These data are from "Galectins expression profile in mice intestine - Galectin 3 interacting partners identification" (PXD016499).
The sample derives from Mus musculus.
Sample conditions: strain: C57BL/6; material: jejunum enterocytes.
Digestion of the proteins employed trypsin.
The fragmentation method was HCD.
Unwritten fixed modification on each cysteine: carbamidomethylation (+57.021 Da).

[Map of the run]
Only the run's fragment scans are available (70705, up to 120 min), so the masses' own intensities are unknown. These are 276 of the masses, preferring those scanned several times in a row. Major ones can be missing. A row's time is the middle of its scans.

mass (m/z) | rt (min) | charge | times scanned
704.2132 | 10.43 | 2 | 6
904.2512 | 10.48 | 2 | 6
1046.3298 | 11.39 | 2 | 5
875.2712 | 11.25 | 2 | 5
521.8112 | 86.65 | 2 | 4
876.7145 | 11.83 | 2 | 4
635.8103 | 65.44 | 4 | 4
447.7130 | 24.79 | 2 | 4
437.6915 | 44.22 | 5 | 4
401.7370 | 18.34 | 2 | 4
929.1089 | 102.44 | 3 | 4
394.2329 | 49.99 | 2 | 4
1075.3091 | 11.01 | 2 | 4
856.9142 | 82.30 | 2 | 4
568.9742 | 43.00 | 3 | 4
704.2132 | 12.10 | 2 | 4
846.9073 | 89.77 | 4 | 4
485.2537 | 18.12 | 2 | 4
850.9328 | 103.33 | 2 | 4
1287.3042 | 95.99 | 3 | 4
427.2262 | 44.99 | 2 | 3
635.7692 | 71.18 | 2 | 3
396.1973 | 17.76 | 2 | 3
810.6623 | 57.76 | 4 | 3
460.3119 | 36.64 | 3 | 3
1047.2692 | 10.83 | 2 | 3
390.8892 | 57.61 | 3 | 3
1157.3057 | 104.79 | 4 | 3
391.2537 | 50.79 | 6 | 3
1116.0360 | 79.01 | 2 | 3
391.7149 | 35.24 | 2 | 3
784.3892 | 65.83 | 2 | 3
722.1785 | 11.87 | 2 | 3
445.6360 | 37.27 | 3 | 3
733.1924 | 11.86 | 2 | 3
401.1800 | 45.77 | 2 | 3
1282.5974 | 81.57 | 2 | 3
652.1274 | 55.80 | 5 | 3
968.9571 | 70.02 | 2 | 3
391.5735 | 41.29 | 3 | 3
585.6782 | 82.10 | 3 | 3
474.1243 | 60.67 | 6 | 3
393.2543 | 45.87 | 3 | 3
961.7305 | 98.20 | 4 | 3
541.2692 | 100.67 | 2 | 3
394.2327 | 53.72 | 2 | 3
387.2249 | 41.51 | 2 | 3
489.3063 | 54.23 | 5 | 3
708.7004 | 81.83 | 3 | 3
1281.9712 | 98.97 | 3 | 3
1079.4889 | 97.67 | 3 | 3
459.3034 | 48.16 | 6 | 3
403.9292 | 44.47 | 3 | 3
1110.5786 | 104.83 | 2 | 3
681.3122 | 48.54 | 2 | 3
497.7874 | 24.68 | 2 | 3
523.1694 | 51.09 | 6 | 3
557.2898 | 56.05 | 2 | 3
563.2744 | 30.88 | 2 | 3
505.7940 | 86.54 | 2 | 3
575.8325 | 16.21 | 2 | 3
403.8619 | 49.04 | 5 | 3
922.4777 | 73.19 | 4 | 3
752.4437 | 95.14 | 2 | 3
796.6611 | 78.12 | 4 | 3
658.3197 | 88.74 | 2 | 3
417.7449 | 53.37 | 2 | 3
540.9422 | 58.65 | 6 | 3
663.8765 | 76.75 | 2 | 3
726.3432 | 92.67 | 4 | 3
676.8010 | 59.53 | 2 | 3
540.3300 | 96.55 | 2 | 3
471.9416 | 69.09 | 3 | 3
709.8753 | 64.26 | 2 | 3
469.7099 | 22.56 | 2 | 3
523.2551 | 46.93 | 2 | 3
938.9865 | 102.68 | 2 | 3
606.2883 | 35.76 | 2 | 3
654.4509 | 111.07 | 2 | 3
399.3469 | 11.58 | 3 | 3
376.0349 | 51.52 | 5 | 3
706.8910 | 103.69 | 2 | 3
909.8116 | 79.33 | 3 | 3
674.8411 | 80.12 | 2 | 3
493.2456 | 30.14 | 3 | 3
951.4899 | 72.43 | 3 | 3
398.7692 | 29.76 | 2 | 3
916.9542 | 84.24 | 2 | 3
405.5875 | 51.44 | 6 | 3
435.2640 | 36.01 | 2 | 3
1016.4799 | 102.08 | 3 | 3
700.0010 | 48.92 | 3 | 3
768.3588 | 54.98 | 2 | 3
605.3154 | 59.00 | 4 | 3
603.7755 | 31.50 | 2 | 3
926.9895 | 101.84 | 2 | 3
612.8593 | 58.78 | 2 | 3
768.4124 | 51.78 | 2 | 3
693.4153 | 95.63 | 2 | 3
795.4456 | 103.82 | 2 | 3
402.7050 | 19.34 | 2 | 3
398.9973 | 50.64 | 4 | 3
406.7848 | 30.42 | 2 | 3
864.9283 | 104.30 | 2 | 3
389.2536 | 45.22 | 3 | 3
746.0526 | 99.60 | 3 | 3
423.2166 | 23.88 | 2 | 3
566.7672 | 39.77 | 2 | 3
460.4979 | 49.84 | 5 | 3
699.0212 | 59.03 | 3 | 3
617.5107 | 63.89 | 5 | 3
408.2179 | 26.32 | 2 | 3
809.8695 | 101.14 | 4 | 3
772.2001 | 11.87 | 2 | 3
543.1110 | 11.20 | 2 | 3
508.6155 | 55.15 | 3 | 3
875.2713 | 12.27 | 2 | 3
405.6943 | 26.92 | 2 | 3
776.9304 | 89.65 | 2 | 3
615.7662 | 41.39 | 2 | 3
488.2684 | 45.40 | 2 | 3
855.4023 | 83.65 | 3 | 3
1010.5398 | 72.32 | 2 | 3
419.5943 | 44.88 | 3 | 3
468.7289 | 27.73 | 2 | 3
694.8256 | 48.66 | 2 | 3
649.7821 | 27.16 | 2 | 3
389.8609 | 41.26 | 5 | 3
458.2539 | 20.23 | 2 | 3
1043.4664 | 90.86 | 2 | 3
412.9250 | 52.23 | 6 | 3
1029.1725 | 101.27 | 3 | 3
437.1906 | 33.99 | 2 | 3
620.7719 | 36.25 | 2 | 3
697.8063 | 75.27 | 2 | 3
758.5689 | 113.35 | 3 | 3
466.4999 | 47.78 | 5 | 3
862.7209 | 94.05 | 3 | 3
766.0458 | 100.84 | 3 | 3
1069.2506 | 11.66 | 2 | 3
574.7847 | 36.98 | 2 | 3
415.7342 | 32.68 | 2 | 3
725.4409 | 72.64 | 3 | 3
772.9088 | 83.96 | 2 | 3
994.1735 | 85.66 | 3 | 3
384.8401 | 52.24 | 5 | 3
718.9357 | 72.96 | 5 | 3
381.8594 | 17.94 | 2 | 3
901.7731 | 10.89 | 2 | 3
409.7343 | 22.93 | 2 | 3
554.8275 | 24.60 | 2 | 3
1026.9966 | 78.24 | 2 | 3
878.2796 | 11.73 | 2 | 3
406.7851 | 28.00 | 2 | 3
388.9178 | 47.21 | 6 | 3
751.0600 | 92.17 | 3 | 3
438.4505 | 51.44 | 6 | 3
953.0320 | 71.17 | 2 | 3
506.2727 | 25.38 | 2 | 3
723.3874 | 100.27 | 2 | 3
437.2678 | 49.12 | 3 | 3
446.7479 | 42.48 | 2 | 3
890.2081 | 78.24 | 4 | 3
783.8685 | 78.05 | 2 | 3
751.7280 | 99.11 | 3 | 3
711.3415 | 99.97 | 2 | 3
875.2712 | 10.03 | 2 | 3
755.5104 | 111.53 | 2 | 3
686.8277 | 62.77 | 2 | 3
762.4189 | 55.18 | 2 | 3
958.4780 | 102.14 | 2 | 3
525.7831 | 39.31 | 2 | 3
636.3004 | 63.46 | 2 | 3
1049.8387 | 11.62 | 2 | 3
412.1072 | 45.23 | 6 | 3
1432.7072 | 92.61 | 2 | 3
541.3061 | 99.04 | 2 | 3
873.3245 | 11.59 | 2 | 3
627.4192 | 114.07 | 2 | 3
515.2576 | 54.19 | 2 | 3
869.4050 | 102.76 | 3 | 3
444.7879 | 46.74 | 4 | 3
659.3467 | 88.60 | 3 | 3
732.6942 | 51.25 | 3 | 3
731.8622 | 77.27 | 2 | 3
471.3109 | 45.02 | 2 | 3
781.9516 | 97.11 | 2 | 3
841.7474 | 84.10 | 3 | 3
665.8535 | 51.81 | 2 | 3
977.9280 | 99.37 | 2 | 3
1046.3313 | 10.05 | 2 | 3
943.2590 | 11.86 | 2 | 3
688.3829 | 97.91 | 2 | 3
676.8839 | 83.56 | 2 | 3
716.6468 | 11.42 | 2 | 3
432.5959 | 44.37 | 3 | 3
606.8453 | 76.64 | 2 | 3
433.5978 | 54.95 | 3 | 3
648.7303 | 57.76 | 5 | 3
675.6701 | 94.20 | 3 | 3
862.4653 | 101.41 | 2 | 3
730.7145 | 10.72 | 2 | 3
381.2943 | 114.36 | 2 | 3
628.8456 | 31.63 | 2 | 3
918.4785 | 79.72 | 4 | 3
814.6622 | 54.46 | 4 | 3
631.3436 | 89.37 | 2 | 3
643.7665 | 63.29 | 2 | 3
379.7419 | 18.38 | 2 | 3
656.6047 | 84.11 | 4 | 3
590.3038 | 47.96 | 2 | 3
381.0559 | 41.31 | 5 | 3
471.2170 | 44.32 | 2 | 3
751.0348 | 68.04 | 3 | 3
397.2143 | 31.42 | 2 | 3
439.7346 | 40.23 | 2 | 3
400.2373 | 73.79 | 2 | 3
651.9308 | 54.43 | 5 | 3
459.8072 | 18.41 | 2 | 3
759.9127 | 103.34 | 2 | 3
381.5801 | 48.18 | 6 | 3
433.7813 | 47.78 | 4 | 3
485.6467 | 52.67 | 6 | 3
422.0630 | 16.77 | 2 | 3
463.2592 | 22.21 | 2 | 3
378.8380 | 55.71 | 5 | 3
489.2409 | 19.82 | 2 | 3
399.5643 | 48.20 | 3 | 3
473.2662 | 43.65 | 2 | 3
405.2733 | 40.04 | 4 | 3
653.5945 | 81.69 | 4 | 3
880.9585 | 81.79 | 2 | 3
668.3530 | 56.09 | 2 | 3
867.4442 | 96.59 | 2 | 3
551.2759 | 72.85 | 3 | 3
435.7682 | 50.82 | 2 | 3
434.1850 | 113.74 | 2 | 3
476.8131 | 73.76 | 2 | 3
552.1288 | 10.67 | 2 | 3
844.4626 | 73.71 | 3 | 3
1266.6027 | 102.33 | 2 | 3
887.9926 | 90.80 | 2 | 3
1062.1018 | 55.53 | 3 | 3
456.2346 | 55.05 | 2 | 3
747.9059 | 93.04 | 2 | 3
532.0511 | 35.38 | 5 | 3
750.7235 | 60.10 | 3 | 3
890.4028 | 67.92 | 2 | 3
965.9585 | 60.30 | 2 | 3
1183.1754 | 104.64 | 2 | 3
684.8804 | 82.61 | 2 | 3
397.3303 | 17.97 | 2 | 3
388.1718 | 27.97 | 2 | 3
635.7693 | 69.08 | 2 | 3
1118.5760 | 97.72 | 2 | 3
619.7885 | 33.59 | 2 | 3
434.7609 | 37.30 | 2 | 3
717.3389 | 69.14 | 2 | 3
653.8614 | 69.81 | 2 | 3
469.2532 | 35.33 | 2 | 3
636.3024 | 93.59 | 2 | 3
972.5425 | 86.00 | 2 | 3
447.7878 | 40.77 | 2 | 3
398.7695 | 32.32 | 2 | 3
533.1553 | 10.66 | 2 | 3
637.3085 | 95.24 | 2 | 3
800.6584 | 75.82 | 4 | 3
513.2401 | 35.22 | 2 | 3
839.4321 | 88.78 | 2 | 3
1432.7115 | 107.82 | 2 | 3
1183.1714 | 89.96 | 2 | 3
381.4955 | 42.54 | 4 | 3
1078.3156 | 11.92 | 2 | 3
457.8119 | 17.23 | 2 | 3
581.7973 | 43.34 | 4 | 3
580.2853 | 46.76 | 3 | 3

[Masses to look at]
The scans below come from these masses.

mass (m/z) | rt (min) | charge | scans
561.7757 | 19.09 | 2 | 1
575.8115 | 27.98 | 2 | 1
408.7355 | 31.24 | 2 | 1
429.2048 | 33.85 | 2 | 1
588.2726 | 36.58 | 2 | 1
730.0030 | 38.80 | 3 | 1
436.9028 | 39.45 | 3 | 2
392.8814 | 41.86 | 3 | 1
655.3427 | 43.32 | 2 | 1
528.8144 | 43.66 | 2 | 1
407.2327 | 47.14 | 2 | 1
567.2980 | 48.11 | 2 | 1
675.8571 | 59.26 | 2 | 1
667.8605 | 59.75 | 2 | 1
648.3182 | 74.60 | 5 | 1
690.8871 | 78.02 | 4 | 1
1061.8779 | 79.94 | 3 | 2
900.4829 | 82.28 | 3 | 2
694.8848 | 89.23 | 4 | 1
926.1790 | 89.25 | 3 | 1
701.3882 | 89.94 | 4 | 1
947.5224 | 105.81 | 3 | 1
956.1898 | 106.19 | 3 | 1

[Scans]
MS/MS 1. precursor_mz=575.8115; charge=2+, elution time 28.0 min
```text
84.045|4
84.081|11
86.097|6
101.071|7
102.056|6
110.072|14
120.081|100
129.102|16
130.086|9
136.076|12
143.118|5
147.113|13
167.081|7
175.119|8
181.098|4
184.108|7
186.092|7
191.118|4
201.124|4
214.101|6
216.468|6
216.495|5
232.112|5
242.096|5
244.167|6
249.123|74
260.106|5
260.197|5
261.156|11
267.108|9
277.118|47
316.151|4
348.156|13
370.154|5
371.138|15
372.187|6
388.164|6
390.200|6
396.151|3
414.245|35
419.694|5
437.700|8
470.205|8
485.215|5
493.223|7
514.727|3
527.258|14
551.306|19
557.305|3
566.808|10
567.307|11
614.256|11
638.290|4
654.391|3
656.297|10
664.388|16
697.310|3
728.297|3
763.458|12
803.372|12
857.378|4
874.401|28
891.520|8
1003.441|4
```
Ion assignments: y1 +R (175.119), y4 +PAA (414.245), y5 +H (551.306), y6 +L (664.388), y7 +V (763.458), y8 +Q (891.520), b2 +QM (260.106), b3 +Q (388.164), b2-H2O (242.096), b3-H2O (370.154), b3-NH3 (371.138), b4-NH3 (470.205), a1 (101.071), a2 (232.112), precursor-H2O(2+) (566.808), immonium Q-NH3 (84.045), immonium L/I (86.097), immonium H (110.072), precursor-H2O(2+)+i (567.307)
Leading candidate: QMQVLHPAAR - near certain, 99%
Further peaks fit a co-eluting peptide: FEAFEHENK [z=2] - y1 (147.113), y2 (261.156), b2 (277.118), b3 (348.156), y3 (390.200), y4 (527.258), y5 (656.297), y6 (803.372), y7 (874.401), y8 (1003.441)

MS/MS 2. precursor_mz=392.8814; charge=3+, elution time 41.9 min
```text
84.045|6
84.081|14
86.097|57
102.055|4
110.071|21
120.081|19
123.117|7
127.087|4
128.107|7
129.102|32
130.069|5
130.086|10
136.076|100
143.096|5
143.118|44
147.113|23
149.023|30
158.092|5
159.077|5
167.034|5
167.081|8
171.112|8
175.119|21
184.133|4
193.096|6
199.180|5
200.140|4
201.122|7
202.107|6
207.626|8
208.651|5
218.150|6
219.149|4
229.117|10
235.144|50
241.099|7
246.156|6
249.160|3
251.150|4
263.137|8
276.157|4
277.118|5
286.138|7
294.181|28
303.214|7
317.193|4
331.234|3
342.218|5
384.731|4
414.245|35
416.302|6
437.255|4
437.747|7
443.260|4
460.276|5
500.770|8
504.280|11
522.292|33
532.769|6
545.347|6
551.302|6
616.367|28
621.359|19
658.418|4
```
Against scan 1, this peptide measures about 26.01 Da heavier. The peaks in common include that scan's y1, y4 and y5.
Ion assignments: y1 +R (175.119), y2 +A (246.156), y3 +A (317.193), y4 +P (414.245), y4(2+) (207.626), y5 +H (551.302), y5(2+) (276.157), y1-NH3 (158.092), y8-NH3(2+) (437.747), a1 (127.087), immonium Q-NH3 (84.045), immonium L/I (86.097), immonium H (110.071)
Leading candidate: (+26.02)-QMQVLHPAAR - toss-up, 50%

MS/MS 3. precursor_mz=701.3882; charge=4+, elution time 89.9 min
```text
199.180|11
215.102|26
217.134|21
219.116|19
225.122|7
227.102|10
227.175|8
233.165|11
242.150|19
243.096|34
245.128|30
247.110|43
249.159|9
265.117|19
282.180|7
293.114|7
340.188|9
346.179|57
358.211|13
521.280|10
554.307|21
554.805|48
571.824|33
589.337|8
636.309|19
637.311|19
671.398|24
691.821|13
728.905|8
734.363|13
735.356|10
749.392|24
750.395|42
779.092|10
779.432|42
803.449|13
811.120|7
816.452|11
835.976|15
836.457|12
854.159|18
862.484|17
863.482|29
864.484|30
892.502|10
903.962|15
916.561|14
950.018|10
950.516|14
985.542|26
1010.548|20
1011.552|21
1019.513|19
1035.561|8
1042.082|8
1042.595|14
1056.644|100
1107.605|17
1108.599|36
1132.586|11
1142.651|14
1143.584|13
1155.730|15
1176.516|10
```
Ion assignments: no assignments
Leading candidate: no reliable match

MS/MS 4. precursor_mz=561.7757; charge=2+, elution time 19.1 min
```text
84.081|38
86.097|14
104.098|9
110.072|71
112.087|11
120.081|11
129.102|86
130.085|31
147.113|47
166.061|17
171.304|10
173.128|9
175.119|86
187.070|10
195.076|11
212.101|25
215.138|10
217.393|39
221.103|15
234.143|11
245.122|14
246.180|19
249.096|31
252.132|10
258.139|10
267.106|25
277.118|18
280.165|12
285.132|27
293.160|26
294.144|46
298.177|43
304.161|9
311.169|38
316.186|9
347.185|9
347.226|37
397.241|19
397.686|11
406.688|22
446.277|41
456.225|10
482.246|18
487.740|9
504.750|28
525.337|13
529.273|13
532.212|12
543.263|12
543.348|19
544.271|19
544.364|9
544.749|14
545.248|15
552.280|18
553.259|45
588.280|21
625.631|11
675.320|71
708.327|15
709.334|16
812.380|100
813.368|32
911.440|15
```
Ion assignments: y1 +R (175.119), y2 +E (304.161), y4 +HF (588.280), y5 +S (675.320), y6 +H (812.380), y6(2+) (406.688), y7 +V (911.440), y7(2+) (456.225), y8(2+) +P (504.750), b2 +NP (212.101), b3 +V (311.169), y6-H2O(2+) (397.686), b2-NH3 (195.076), b3-H2O (293.160), b3-NH3 (294.144), precursor-NH3(2+) (553.259), internal FE (277.118), internal HF (285.132), immonium H (110.072), immonium R-NH3 (112.087), immonium F (120.081)
Leading candidate: NPVHSHFER - near certain, 99%

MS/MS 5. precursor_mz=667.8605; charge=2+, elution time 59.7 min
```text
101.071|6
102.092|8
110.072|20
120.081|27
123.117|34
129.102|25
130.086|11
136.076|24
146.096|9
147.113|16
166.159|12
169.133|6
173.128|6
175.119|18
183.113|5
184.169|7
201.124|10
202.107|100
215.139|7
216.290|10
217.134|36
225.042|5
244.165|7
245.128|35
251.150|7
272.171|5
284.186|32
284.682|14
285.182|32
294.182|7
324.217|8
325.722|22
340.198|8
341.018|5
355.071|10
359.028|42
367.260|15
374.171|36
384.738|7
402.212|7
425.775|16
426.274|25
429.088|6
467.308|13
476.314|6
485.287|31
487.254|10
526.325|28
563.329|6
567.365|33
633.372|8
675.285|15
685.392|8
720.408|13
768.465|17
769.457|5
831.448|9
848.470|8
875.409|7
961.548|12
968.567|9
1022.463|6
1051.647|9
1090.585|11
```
Ion assignments: y1 +K (147.113), y2 +F (294.182), y5 +PNK (633.372), y6 +S (720.408), y7 +Q (848.470), y8 +L (961.548), y9 +E (1090.585), b2 +(+26.02)-FA (245.128), b3 +E (374.171), b4 +L (487.254), y1-H2O (129.102), y1-NH3 (130.086), a1 (146.096), a2 (217.134), internal PNK (340.198), immonium Q (101.071), immonium F (120.081)
Leading candidate: (+26.02)-FAELQSPNKFK - very likely, 85%

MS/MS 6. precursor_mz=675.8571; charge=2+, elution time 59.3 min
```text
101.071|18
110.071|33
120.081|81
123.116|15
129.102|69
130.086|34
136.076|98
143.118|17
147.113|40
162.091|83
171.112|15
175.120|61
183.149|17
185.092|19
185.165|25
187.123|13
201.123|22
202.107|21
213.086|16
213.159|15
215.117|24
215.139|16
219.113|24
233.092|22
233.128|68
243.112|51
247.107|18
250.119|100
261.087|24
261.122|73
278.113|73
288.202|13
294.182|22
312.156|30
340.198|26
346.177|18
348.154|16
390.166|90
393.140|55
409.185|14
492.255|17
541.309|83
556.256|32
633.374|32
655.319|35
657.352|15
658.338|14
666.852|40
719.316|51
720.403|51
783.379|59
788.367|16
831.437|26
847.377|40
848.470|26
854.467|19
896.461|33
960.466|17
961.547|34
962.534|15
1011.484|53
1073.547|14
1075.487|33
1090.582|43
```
Compared with scan 5, the neutral mass is about 15.99 Da heavier. Recurring here: scan 5's y1, y2, y5, y6, y7, y8 and y9. Moved by the same mass: that scan's b2 to 261.122, b3 to 390.166.
Ion assignments: y1 +K (147.113), y2 +F (294.182), y5 +PNK (633.374), y6 +S (720.403), y7 +Q (848.470), y8 +L (961.547), y9 +E (1090.582), b2 +(+42.01)-FA (261.122), b3 +E (390.166), y1-H2O (129.102), y1-NH3 (130.086), y7-NH3 (831.437), b2-H2O (243.112), a1 (162.091), a2 (233.128), precursor-H2O(2+) (666.852), internal PNK (340.198), immonium Q (101.071), immonium F (120.081)
Leading candidate: (+42.01)-FAELQSPNKFK - likely, 75%

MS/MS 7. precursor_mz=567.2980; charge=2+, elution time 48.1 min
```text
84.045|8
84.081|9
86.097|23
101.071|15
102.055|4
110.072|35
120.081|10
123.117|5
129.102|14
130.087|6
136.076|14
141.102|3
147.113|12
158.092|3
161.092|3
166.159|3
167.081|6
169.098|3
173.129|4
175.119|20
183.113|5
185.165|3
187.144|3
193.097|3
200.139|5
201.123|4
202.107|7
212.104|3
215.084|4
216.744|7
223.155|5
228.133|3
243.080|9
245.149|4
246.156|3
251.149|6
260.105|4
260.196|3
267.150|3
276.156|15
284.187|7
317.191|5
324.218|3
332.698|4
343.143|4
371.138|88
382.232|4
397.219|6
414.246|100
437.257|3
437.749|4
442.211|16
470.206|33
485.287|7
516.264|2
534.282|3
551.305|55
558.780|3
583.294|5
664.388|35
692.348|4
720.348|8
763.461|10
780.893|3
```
Against scan 1, this peptide measures about 17.03 Da lighter. The peaks in common include that scan's y1, y4, y5, y6 and y7. Moved by the same mass: scan 1's b2 to 243.080, b3 to 371.138.
Ion assignments: y1 +R (175.119), y2 +A (246.156), y3 +A (317.191), y4 +P (414.246), y5 +H (551.305), y5(2+) (276.156), y6 +L (664.388), y6(2+) (332.698), y7 +V (763.461), y7(2+) (382.232), b2 +(-17.03)-QM (243.080), b3 +Q (371.138), b4 +V (470.206), b5 +L (583.294), b6 +H (720.348), y1-NH3 (158.092), y4-NH3 (397.219), y5-NH3 (534.282), y8-NH3(2+) (437.749), a1 (84.045), a2 (215.084), a3 (343.143), a4 (442.211), precursor-NH3(2+) (558.780), internal PA-CO (141.102), internal PA (169.098), internal QV-CO (200.139), internal LH-CO (223.155), internal QV (228.133), internal LH (251.149), internal MQ (260.105), immonium L/I (86.097), immonium Q (101.071), immonium H (110.072)
Leading candidate: (-17.03)-QMQVLHPAAR - near certain, 99%

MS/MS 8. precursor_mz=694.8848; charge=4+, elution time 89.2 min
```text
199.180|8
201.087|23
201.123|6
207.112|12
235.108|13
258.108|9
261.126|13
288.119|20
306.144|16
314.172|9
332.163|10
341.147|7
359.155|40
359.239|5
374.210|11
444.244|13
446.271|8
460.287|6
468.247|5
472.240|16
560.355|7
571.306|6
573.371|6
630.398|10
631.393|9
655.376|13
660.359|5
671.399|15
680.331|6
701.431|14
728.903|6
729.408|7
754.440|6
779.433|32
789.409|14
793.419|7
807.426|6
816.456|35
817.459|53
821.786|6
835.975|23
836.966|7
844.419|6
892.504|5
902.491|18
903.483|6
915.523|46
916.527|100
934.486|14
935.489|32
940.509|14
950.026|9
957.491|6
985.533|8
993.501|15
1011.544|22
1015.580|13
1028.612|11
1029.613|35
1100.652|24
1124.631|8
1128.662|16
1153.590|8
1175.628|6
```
Ion assignments: y4 (460.287), y5 +L (573.371), y11(2+) (671.399), y12(2+) +D (728.903), y13(2+) +T (779.433), y14(2+) +L (835.975), y15(2+) +L (892.504), y16(2+) +D (950.026), y17(2+) +A (985.533), y20(2+) +NH(+15.99)L (1175.628), y21(3+) +I (821.786), y23(3+) +EI (902.491), b2 +AE (201.087), b3 +I (314.172), b7 (807.426), b9 +AD (993.501), y12(2+)+i (729.408)
Leading candidate: AEIINH(+15.99)LADLLTDQREEILLANKK - likely, 70%

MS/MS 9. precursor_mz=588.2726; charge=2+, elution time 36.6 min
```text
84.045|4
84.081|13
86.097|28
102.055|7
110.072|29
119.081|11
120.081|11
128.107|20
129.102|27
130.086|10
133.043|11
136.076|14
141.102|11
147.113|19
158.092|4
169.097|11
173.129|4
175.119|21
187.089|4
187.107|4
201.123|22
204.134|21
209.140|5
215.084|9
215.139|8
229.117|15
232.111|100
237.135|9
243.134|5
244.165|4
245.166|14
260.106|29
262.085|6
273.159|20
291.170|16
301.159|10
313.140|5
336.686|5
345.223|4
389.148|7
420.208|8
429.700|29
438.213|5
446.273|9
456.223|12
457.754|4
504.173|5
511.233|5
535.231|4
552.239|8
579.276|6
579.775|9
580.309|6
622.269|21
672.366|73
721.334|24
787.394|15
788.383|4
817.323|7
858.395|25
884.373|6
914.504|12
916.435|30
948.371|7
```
Ion assignments: y1 +R (175.119), y3 +GL (345.223), y4 +T (446.273), y6 +PE (672.366), y6(2+) (336.686), y7 +D (787.394), y8 +E (916.435), b2 +CV (260.106), b3 +E (389.148), b4 +D (504.173), y1-NH3 (158.092), a1 (133.043), a2 (232.111), immonium E-H2O (84.045), immonium L/I (86.097), immonium E (102.055)
Leading candidate: CVEDPETGLR - near certain, 99%

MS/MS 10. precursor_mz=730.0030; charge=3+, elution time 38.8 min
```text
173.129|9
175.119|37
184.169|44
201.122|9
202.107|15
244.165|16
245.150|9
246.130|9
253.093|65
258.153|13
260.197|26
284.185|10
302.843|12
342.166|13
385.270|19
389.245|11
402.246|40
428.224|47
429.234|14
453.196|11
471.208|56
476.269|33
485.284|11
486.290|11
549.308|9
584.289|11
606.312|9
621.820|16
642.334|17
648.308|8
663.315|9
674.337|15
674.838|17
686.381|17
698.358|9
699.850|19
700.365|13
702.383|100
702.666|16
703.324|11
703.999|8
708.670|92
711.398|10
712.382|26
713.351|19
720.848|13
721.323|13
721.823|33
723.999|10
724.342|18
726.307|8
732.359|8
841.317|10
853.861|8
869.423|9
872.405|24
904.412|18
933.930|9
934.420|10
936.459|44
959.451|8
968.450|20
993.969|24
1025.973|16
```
Ion assignments: y1 +R (175.119), y11(2+) (674.337), y15(2+) (904.412), y16(2+) +K (968.450), y17(2+) +D (1025.973), b2 +HD (253.093), b6 (726.307), b16(2+) (933.930), y16-CH4SO(2+) (936.459), y16-H2O(2+) (959.451), y17-CH4SO(2+) (993.969), precursor-CH4SO(3+) (708.670), precursor-H2O(3+) (723.999), y11(2+)+i (674.838)
Leading candidate: HDKTEDDADREAQLLEM(+15.99)R - very likely, 90%

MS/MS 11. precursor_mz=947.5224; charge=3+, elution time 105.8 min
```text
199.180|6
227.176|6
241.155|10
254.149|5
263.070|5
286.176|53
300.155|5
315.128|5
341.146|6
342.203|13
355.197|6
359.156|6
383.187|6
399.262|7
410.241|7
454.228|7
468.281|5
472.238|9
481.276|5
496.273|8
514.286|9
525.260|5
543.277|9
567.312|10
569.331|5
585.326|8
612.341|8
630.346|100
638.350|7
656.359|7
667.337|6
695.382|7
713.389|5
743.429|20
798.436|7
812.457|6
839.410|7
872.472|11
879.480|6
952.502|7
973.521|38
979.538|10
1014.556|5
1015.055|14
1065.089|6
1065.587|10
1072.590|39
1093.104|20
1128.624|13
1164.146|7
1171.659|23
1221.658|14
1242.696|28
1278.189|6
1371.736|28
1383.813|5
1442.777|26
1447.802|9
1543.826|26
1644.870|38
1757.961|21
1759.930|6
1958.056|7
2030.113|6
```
Ion assignments: y5 (630.346), y6 +I (743.429), y7 +E (872.472), y8 +T (973.521), y9 +V (1072.590), y10 +V (1171.659), y11 +A (1242.696), y12 +E (1371.736), y13 +A (1442.777), y14 +T (1543.826), y15 +T (1644.870), y16 +L (1757.961), y16(2+) (879.480), y18 +SL (1958.056), y18(2+) (979.538), y19(2+) +A (1015.055), y21(2+) +GV (1093.104), y22(2+) +A (1128.624), y23(2+) +A (1164.146), y24(2+) +D (1221.658), y25(2+) +L (1278.189), b3 +TAL (286.176), b4 +L (399.262), b5 +D (514.286), b6 +A (585.326), b7 +A (656.359), b8 +G (713.389), b9 +V (812.457), y5-H2O (612.341), b5-H2O (496.273), b6-H2O (567.312), b7-H2O (638.350), b8-H2O (695.382), b11-H2O (952.502), b12-H2O (1065.587), internal LL-CO (199.180), internal LL (227.176), internal LDA (300.155), internal DAAG (315.128), internal LLD (342.203), internal PKE (355.197), internal EIPK (468.281)
Leading candidate: TALLDAAGVASLLTTAEAVVTEIPKEEK - near certain, 99%

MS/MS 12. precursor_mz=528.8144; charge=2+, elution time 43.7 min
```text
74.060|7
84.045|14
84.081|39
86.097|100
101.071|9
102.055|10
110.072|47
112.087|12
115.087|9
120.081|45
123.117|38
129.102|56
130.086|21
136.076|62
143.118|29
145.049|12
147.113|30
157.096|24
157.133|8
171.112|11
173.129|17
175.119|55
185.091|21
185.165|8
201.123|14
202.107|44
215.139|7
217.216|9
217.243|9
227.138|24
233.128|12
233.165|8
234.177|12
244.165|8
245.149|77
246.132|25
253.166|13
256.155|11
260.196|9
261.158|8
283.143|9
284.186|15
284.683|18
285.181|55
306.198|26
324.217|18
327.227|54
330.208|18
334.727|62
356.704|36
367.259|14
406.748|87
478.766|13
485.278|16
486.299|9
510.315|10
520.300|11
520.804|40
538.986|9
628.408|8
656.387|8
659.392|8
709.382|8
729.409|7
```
Ion assignments: no assignments
Leading candidate: no peptide assigned

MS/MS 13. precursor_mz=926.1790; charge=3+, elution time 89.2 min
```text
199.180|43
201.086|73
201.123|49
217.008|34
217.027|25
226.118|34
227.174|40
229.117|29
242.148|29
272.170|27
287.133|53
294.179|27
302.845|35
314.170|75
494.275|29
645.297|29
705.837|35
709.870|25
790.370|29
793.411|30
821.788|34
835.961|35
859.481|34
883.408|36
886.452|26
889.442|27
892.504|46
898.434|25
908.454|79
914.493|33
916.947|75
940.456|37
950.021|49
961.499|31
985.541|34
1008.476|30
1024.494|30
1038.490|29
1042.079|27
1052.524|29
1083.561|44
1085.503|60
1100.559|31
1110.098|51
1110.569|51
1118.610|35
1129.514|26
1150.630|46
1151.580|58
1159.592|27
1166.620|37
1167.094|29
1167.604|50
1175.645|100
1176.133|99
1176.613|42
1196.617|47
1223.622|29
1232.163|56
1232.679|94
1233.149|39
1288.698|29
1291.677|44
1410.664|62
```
Ion assignments: y14(2+) (835.961), y15(2+) +L (892.504), y16(2+) +D (950.021), y17(2+) +A (985.541), y18(2+) +L (1042.079), y19(2+) +H(+15.99) (1118.610), y20(2+) +N (1175.645), y21(2+) +I (1232.163), y21(3+) (821.788), y22(2+) +I (1288.698), y22(3+) (859.481), b2 +AE (201.086), b3 +I (314.170), y19-NH3(2+) (1110.098), y20-H2O(2+) (1166.620), y20-NH3(2+) (1167.094), b13-NH3(2+) (709.870), b20-NH3(2+) (1150.630), y20-NH3(2+)+i (1167.604)
Leading candidate: AEIINH(+15.99)LADLLTDQREEILLANKK - toss-up, 40%

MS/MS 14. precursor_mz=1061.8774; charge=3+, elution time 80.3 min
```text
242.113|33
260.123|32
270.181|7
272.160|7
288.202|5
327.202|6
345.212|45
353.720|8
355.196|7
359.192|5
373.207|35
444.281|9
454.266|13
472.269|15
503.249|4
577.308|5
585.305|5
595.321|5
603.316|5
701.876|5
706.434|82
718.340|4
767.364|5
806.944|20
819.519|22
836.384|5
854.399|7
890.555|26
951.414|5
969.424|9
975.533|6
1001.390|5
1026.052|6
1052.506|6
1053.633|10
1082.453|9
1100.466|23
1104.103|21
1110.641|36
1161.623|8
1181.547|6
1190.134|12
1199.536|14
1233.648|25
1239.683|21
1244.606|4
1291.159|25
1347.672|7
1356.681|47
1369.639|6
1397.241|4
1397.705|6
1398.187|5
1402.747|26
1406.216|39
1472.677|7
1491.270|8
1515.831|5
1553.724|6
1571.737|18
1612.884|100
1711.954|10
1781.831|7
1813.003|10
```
Ion assignments: y2 +LR (288.202), y6 (706.434), y6(2+) (353.720), y7 +L (819.519), y8 +A (890.555), y10 +GY (1110.641), y11 +E (1239.683), y12 +Y (1402.747), y12(2+) (701.876), y13 +I (1515.831), y14 +P (1612.884), y14(2+) (806.944), y15 +V (1711.954), y16 +T (1813.003), y17(2+) +H (975.533), y18(2+) +T (1026.052), y20(2+) +GV (1104.103), y21(2+) +D (1161.623), y22(2+) +G (1190.134), y23(2+) +S (1233.648), y24(2+) +D (1291.159), y25(2+) +M (1356.681), y26(2+) +V (1406.216), y28(2+) +GI (1491.270), b3 +TTG (260.123), b4 +I (373.207), b6 +VM (603.316), b7 +D (718.340), b15 (1472.677), b16 +V (1571.737), y6-NH3(2+) (345.212), y26-NH3(2+) (1397.705), b3-H2O (242.113), b4-H2O (355.196), b5-H2O (454.266), b6-H2O (585.305), b16-H2O (1553.724), internal GIV (270.181), internal TGI (272.160), internal PIYE (503.249)
Leading candidate: TTGIVMDSGDGVTHTVPIYEGYALPHAILR - near certain, 99%

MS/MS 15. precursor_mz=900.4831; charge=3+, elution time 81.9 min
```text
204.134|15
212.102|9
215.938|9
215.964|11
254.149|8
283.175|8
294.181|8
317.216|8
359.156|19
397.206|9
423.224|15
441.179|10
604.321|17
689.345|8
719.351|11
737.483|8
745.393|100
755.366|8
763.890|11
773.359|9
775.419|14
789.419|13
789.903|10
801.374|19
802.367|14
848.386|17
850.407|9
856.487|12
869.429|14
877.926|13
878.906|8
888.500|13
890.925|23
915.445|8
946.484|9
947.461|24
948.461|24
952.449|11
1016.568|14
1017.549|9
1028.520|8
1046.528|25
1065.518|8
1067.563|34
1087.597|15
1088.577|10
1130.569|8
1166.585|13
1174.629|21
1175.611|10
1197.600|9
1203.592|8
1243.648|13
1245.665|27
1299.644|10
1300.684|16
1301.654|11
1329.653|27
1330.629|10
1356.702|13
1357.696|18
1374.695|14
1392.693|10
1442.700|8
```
Ion assignments: y2 +GK (204.134), y3 +L (317.216), y7 (775.419), y8 +L (888.500), y9 +Q (1016.568), y10 +A (1087.597), y11 +S (1174.629), y12 +A (1245.665), y13 +E (1374.695), b7 (737.483), y13-H2O (1356.702), y13-NH3 (1357.696), y20-NH3(2+) (1065.518), internal EASA (359.156)
Leading candidate: KLPLTALAQNM(+15.99)QEASAQLEESLLGK - very likely, 90%
Further peaks fit a co-eluting peptide: IGQNCSIGPNVSLGPGVVVEDGVCIR [z=3] - y5 (604.321), y6 (719.351), b7 (773.359), y7 (848.386), y8 (947.461), y9 (1046.528)

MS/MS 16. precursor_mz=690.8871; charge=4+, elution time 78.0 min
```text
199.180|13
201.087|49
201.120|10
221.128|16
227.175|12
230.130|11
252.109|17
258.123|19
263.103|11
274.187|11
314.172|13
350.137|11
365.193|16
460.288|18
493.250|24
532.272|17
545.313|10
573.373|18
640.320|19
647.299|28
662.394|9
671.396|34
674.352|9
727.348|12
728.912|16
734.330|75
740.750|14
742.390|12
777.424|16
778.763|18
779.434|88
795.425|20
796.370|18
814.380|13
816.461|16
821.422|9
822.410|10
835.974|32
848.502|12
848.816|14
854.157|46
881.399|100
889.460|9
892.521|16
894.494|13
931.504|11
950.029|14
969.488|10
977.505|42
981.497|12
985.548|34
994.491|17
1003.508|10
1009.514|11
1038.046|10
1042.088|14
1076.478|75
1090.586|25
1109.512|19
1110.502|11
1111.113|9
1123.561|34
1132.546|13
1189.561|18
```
Ion assignments: y4 (460.288), y5 +L (573.373), y11(2+) (671.396), y12(2+) +D (728.912), y13(2+) +T (779.434), y14(2+) +L (835.974), y15(2+) +L (892.521), y16(2+) +D (950.029), y17(2+) +A (985.548), y18(2+) +L (1042.088), y19(3+) +H (740.750), y20(3+) +N (778.763), y21(3+) +I (816.461), y22(3+) +I (854.157), b2 +AE (201.087), b3 +I (314.172), b9 (977.505), b10 +L (1090.586), b17(2+) (981.497), b18(2+) +I (1038.046), y11-H2O(2+) (662.394)
Leading candidate: AEIINHLADLLTDQREEILLANKK - near certain, 99%
Further peaks fit a co-eluting peptide: HNIQFSSFDIFSDEEVR [z=3] - b2 (252.109), y2 (274.187), b3 (365.193), b4 (493.250), y4 (532.272), b5 (640.320), y5 (647.299), b6 (727.348), y6 (734.330), b7 (814.380), y7 (881.399), b9 (1076.478), y9 (1109.512), b10 (1189.561)

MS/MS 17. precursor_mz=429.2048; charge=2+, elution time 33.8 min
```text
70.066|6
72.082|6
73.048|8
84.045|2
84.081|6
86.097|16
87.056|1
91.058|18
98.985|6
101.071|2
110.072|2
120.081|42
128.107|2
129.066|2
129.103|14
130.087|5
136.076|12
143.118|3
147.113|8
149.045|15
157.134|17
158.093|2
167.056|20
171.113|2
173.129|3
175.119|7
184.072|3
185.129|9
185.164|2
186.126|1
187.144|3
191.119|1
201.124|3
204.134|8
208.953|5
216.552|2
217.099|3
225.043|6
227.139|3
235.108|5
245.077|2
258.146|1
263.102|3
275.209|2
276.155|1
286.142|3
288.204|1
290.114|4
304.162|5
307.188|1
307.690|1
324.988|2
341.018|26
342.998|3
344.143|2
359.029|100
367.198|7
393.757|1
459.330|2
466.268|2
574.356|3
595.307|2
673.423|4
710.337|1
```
Ion assignments: y1 +K (147.113), y2 +G (204.134), y3 +Y (367.198), y4 +V (466.268), y5 +E (595.307), y6 +D (710.337), b2 +FD (263.102), y1-H2O (129.103), y1-NH3 (130.087), y2-H2O (186.126), a2 (235.108), internal DEV (344.143), immonium V (72.082), immonium E-H2O (84.045), immonium K-NH3 (84.081), immonium F (120.081), immonium Y (136.076)
Leading candidate: FDEVYGK - near certain, 99%

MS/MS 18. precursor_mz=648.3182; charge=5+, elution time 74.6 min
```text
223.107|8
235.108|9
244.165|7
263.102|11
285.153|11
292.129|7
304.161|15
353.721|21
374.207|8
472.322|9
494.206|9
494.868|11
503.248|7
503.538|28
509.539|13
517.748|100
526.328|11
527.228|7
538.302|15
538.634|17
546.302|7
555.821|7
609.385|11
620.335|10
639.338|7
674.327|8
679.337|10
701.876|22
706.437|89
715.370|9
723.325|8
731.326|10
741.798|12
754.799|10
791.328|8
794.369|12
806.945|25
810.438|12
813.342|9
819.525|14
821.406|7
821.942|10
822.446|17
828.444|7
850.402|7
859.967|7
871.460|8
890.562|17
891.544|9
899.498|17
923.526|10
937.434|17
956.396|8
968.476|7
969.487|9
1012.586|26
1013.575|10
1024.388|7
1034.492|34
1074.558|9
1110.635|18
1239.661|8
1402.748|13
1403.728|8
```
Ion assignments: y4 (472.322), y5 +H (609.385), y6 +P (706.437), y6(2+) (353.721), y7 +L (819.525), y8 +A (890.562), y10 +GY (1110.635), y10(2+) (555.821), y11 +E (1239.661), y11(2+) (620.335), y12 +Y (1402.748), y12(2+) (701.876), y14(2+) +PI (806.945), y14(3+) (538.302), b16(2+) (813.342), b15-H2O(2+) (754.799), internal GYA (292.129), internal PIY (374.207), internal PIYE (503.248), y14(3+)+i (538.634)
Leading candidate: TTGIVM(+15.99)DSGDGVTHTVPIYEGYALPHAILR, carrying a potassium ion in place of a proton (+37.956 Da) at an undetermined site - long shot, 30%; else TTGIVMDSGDGVTH(+15.99)TVPIYEGYALPHAILR with a potassium ion in place of a proton (+37.956 Da); the site is not settled - long shot, 5%
The doubt is over which residue is modified.

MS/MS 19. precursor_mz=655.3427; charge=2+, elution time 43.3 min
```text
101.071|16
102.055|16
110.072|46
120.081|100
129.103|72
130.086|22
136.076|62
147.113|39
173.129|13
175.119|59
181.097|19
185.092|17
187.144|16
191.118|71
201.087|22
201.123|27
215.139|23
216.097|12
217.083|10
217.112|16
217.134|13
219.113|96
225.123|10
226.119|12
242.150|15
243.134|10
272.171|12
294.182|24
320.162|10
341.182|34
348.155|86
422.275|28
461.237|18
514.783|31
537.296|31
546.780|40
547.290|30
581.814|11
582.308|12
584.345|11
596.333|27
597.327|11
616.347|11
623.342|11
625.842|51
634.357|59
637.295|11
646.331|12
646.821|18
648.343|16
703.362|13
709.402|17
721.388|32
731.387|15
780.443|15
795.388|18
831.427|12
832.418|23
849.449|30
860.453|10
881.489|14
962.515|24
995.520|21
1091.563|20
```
Ion assignments: y1 +K (147.113), y2 +F (294.182), y3 +K (422.275), y4 +N(+0.98) (537.296), y5 +P (634.357), y6 +S (721.388), y7 +Q (849.449), y8 +L (962.515), y9 +E (1091.563), y10(2+) +A (581.814), b2 +FA (219.113), b3 +E (348.155), b4 +L (461.237), y1-H2O (129.103), y1-NH3 (130.086), y7-H2O (831.427), y7-NH3 (832.418), a2 (191.118), a3 (320.162), precursor-H2O(2+) (646.331), precursor-NH3(2+) (646.821), internal SP (185.092), internal AE (201.087), internal EL-CO (215.139), internal QS (216.097), internal EL-H2O (225.123), internal LQ (242.150), internal EL (243.134), internal PN(+0.98)K (341.182), immonium Q (101.071), immonium E (102.055), immonium F (120.081)
Leading candidate: FAELQSPN(+0.98)KFK - near certain, 98%

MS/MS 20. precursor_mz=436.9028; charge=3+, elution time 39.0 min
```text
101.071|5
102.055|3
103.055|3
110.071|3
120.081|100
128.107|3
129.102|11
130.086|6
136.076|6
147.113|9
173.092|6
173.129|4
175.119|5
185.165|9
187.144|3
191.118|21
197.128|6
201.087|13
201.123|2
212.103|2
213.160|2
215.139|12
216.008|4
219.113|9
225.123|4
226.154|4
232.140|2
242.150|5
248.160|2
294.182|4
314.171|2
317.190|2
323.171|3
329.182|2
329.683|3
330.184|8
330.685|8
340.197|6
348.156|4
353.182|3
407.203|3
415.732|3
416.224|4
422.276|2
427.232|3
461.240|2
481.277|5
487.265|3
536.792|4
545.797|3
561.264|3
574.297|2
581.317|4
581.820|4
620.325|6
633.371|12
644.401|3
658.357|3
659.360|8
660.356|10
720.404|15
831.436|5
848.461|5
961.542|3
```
Compared with scan 19, the neutral mass is about 0.98 Da lighter. Shared peaks include scan 19's b2, b3, b4, y1, y2 and y3. Moved by the same mass, divided by the ion's charge: that scan's y5 to 633.371, y6 to 720.404, y7 to 848.461, y8 to 961.542, y10(2+) to 581.317.
Ion assignments: y1 +K (147.113), y2 +F (294.182), y3 +K (422.276), y5 +PN (633.371), y5(2+) (317.190), y6 +S (720.404), y7 +Q (848.461), y8 +L (961.542), y8(2+) (481.277), y9(2+) +E (545.797), y10(2+) +A (581.317), b2 +FA (219.113), b3 +E (348.156), b4 +L (461.240), y1-H2O (129.102), y1-NH3 (130.086), y7-NH3 (831.436), y7-H2O(2+) (415.732), y7-NH3(2+) (416.224), y9-H2O(2+) (536.792), a2 (191.118), internal AE-CO (173.092), internal AE (201.087), internal PN (212.103), internal LQ (242.150), internal AEL (314.171), internal LQS (329.182), internal PNK (340.197), internal SPNK (427.232), internal PNKF (487.265), immonium Q (101.071), immonium E (102.055), immonium F (120.081), y10(2+)+i (581.820)
Leading candidate: FAELQSPNKFK - near certain, 99%

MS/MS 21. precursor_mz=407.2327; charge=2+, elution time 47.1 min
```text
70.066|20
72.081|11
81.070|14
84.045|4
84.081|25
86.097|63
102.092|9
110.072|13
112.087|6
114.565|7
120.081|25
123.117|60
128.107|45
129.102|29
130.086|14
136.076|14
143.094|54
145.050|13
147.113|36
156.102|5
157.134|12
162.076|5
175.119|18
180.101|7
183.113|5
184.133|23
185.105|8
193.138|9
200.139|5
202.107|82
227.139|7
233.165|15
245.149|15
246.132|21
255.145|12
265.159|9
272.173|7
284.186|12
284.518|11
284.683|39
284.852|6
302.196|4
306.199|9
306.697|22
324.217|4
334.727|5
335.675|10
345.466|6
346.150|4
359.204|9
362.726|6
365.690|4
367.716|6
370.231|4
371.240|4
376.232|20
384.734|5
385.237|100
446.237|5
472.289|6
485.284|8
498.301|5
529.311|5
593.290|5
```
Ion assignments: y1 +R (175.119), y2 +P (272.173), y3 +V (371.240), y4 +N (485.284), b2 +KA (200.139), y2-NH3 (255.145), b2-NH3 (183.113), immonium P (70.066), immonium V (72.081), immonium E-H2O (84.045), immonium K-NH3 (84.081), immonium R-NH3 (112.087)
Leading candidate: KAENVPR - very likely, 90%

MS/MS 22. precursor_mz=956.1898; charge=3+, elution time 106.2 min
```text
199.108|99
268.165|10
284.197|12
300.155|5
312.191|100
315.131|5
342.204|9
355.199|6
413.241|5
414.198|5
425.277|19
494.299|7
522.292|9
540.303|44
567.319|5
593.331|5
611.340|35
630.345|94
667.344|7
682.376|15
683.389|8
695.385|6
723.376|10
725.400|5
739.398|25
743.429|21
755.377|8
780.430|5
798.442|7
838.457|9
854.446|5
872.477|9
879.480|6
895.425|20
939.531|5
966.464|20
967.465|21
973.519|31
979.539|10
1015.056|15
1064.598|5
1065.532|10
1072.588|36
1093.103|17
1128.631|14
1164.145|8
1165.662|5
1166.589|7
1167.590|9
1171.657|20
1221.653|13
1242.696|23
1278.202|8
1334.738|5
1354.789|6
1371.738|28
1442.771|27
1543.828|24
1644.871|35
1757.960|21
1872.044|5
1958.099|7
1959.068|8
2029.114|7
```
Compared with scan 11, this peptide measures about 26.00 Da heavier. Shared peaks include that scan's y16(2+), y18(2+), y19(2+), y21(2+), y22(2+), y23(2+), y24(2+) and y25(2+). Shifted by that mass: that scan's b6 to 611.340, b7 to 682.376, b8 to 739.398.
Ion assignments: y5 (630.345), y6 +I (743.429), y7 +E (872.477), y8 +T (973.519), y9 +V (1072.588), y10 +V (1171.657), y11 +A (1242.696), y12 +E (1371.738), y13 +A (1442.771), y14 +T (1543.828), y15 +T (1644.871), y16 +L (1757.960), y16(2+) (879.480), y18(2+) +SL (979.539), y19 +A (2029.114), y19(2+) (1015.056), y20(2+) +V (1064.598), y21(2+) +G (1093.103), y22(2+) +A (1128.631), y23(2+) +A (1164.145), y24(2+) +D (1221.653), y25(2+) +L (1278.202), y26(2+) +L (1334.738), b2 +(+26.02)-TA (199.108), b3 +L (312.191), b4 +L (425.277), b5 +D (540.303), b6 +A (611.340), b7 +A (682.376), b8 +G (739.398), b5-H2O (522.292), b6-H2O (593.331), a3 (284.197), internal LDA (300.155), internal DAAG (315.131), internal LLD (342.204), internal PKE (355.199), internal ALLD (413.241)
Leading candidate: (+26.02)-TALLDAAGVASLLTTAEAVVTEIPKEEK - very likely, 90%

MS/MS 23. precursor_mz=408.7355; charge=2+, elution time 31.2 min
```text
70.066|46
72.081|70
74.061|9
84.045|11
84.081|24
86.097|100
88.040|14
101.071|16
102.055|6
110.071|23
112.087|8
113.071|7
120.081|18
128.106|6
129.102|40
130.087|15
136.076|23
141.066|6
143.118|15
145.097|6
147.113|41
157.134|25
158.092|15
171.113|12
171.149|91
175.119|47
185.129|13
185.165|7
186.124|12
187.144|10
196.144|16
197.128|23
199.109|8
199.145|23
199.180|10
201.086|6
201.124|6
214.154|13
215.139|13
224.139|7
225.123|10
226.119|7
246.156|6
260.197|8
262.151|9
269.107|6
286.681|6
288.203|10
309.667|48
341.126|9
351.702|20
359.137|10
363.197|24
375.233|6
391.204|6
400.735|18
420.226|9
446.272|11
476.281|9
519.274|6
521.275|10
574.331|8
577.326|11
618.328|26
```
Ion assignments: y1 +K (147.113), y2 +L (260.197), y3 +C (420.226), y4 +T (521.275), y5 +P (618.328), y5(2+) (309.667), b2 +VV (199.145), y1-H2O (129.102), y1-NH3 (130.087), a2 (171.149), internal PT-CO (171.113), internal VP (197.128), internal PT (199.109), internal PTC-H2O (341.126), internal PTC (359.137), immonium P (70.066), immonium V (72.081), immonium T (74.061), immonium K-NH3 (84.081), immonium L/I (86.097)
Leading candidate: VVPTCLK - very likely, 95%

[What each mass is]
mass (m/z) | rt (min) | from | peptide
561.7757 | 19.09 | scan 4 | NPVHSHFER
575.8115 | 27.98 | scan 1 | QMQVLHPAAR
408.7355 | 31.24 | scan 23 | VVPTCLK
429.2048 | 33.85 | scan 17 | FDEVYGK
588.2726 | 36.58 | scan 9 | CVEDPETGLR
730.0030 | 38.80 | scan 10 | HDKTEDDADREAQLLEM(+15.99)R
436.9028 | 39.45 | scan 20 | FAELQSPNKFK
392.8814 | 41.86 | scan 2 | (+26.02)-QMQVLHPAAR (uncertain)
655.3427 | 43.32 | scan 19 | FAELQSPN(+0.98)KFK
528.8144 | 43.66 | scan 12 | unknown
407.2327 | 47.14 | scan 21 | KAENVPR
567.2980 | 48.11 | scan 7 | (-17.03)-QMQVLHPAAR
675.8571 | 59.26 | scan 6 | (+42.01)-FAELQSPNKFK (uncertain)
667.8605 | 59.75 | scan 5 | (+26.02)-FAELQSPNKFK
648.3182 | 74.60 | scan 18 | TTGIVM(+15.99)DSGDGVTHTVPIYEGYALPHAILR, carrying a potassium ion in place of a proton (+37.956 Da) at an undetermined site (only a guess)
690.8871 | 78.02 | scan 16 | AEIINHLADLLTDQREEILLANKK
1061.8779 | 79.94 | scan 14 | TTGIVMDSGDGVTHTVPIYEGYALPHAILR
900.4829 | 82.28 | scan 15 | KLPLTALAQNM(+15.99)QEASAQLEESLLGK
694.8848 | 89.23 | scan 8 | AEIINH(+15.99)LADLLTDQREEILLANKK (uncertain)
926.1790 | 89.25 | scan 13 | AEIINH(+15.99)LADLLTDQREEILLANKK (only a guess)
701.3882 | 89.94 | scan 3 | unknown
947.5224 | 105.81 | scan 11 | TALLDAAGVASLLTTAEAVVTEIPKEEK
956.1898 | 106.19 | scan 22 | (+26.02)-TALLDAAGVASLLTTAEAVVTEIPKEEK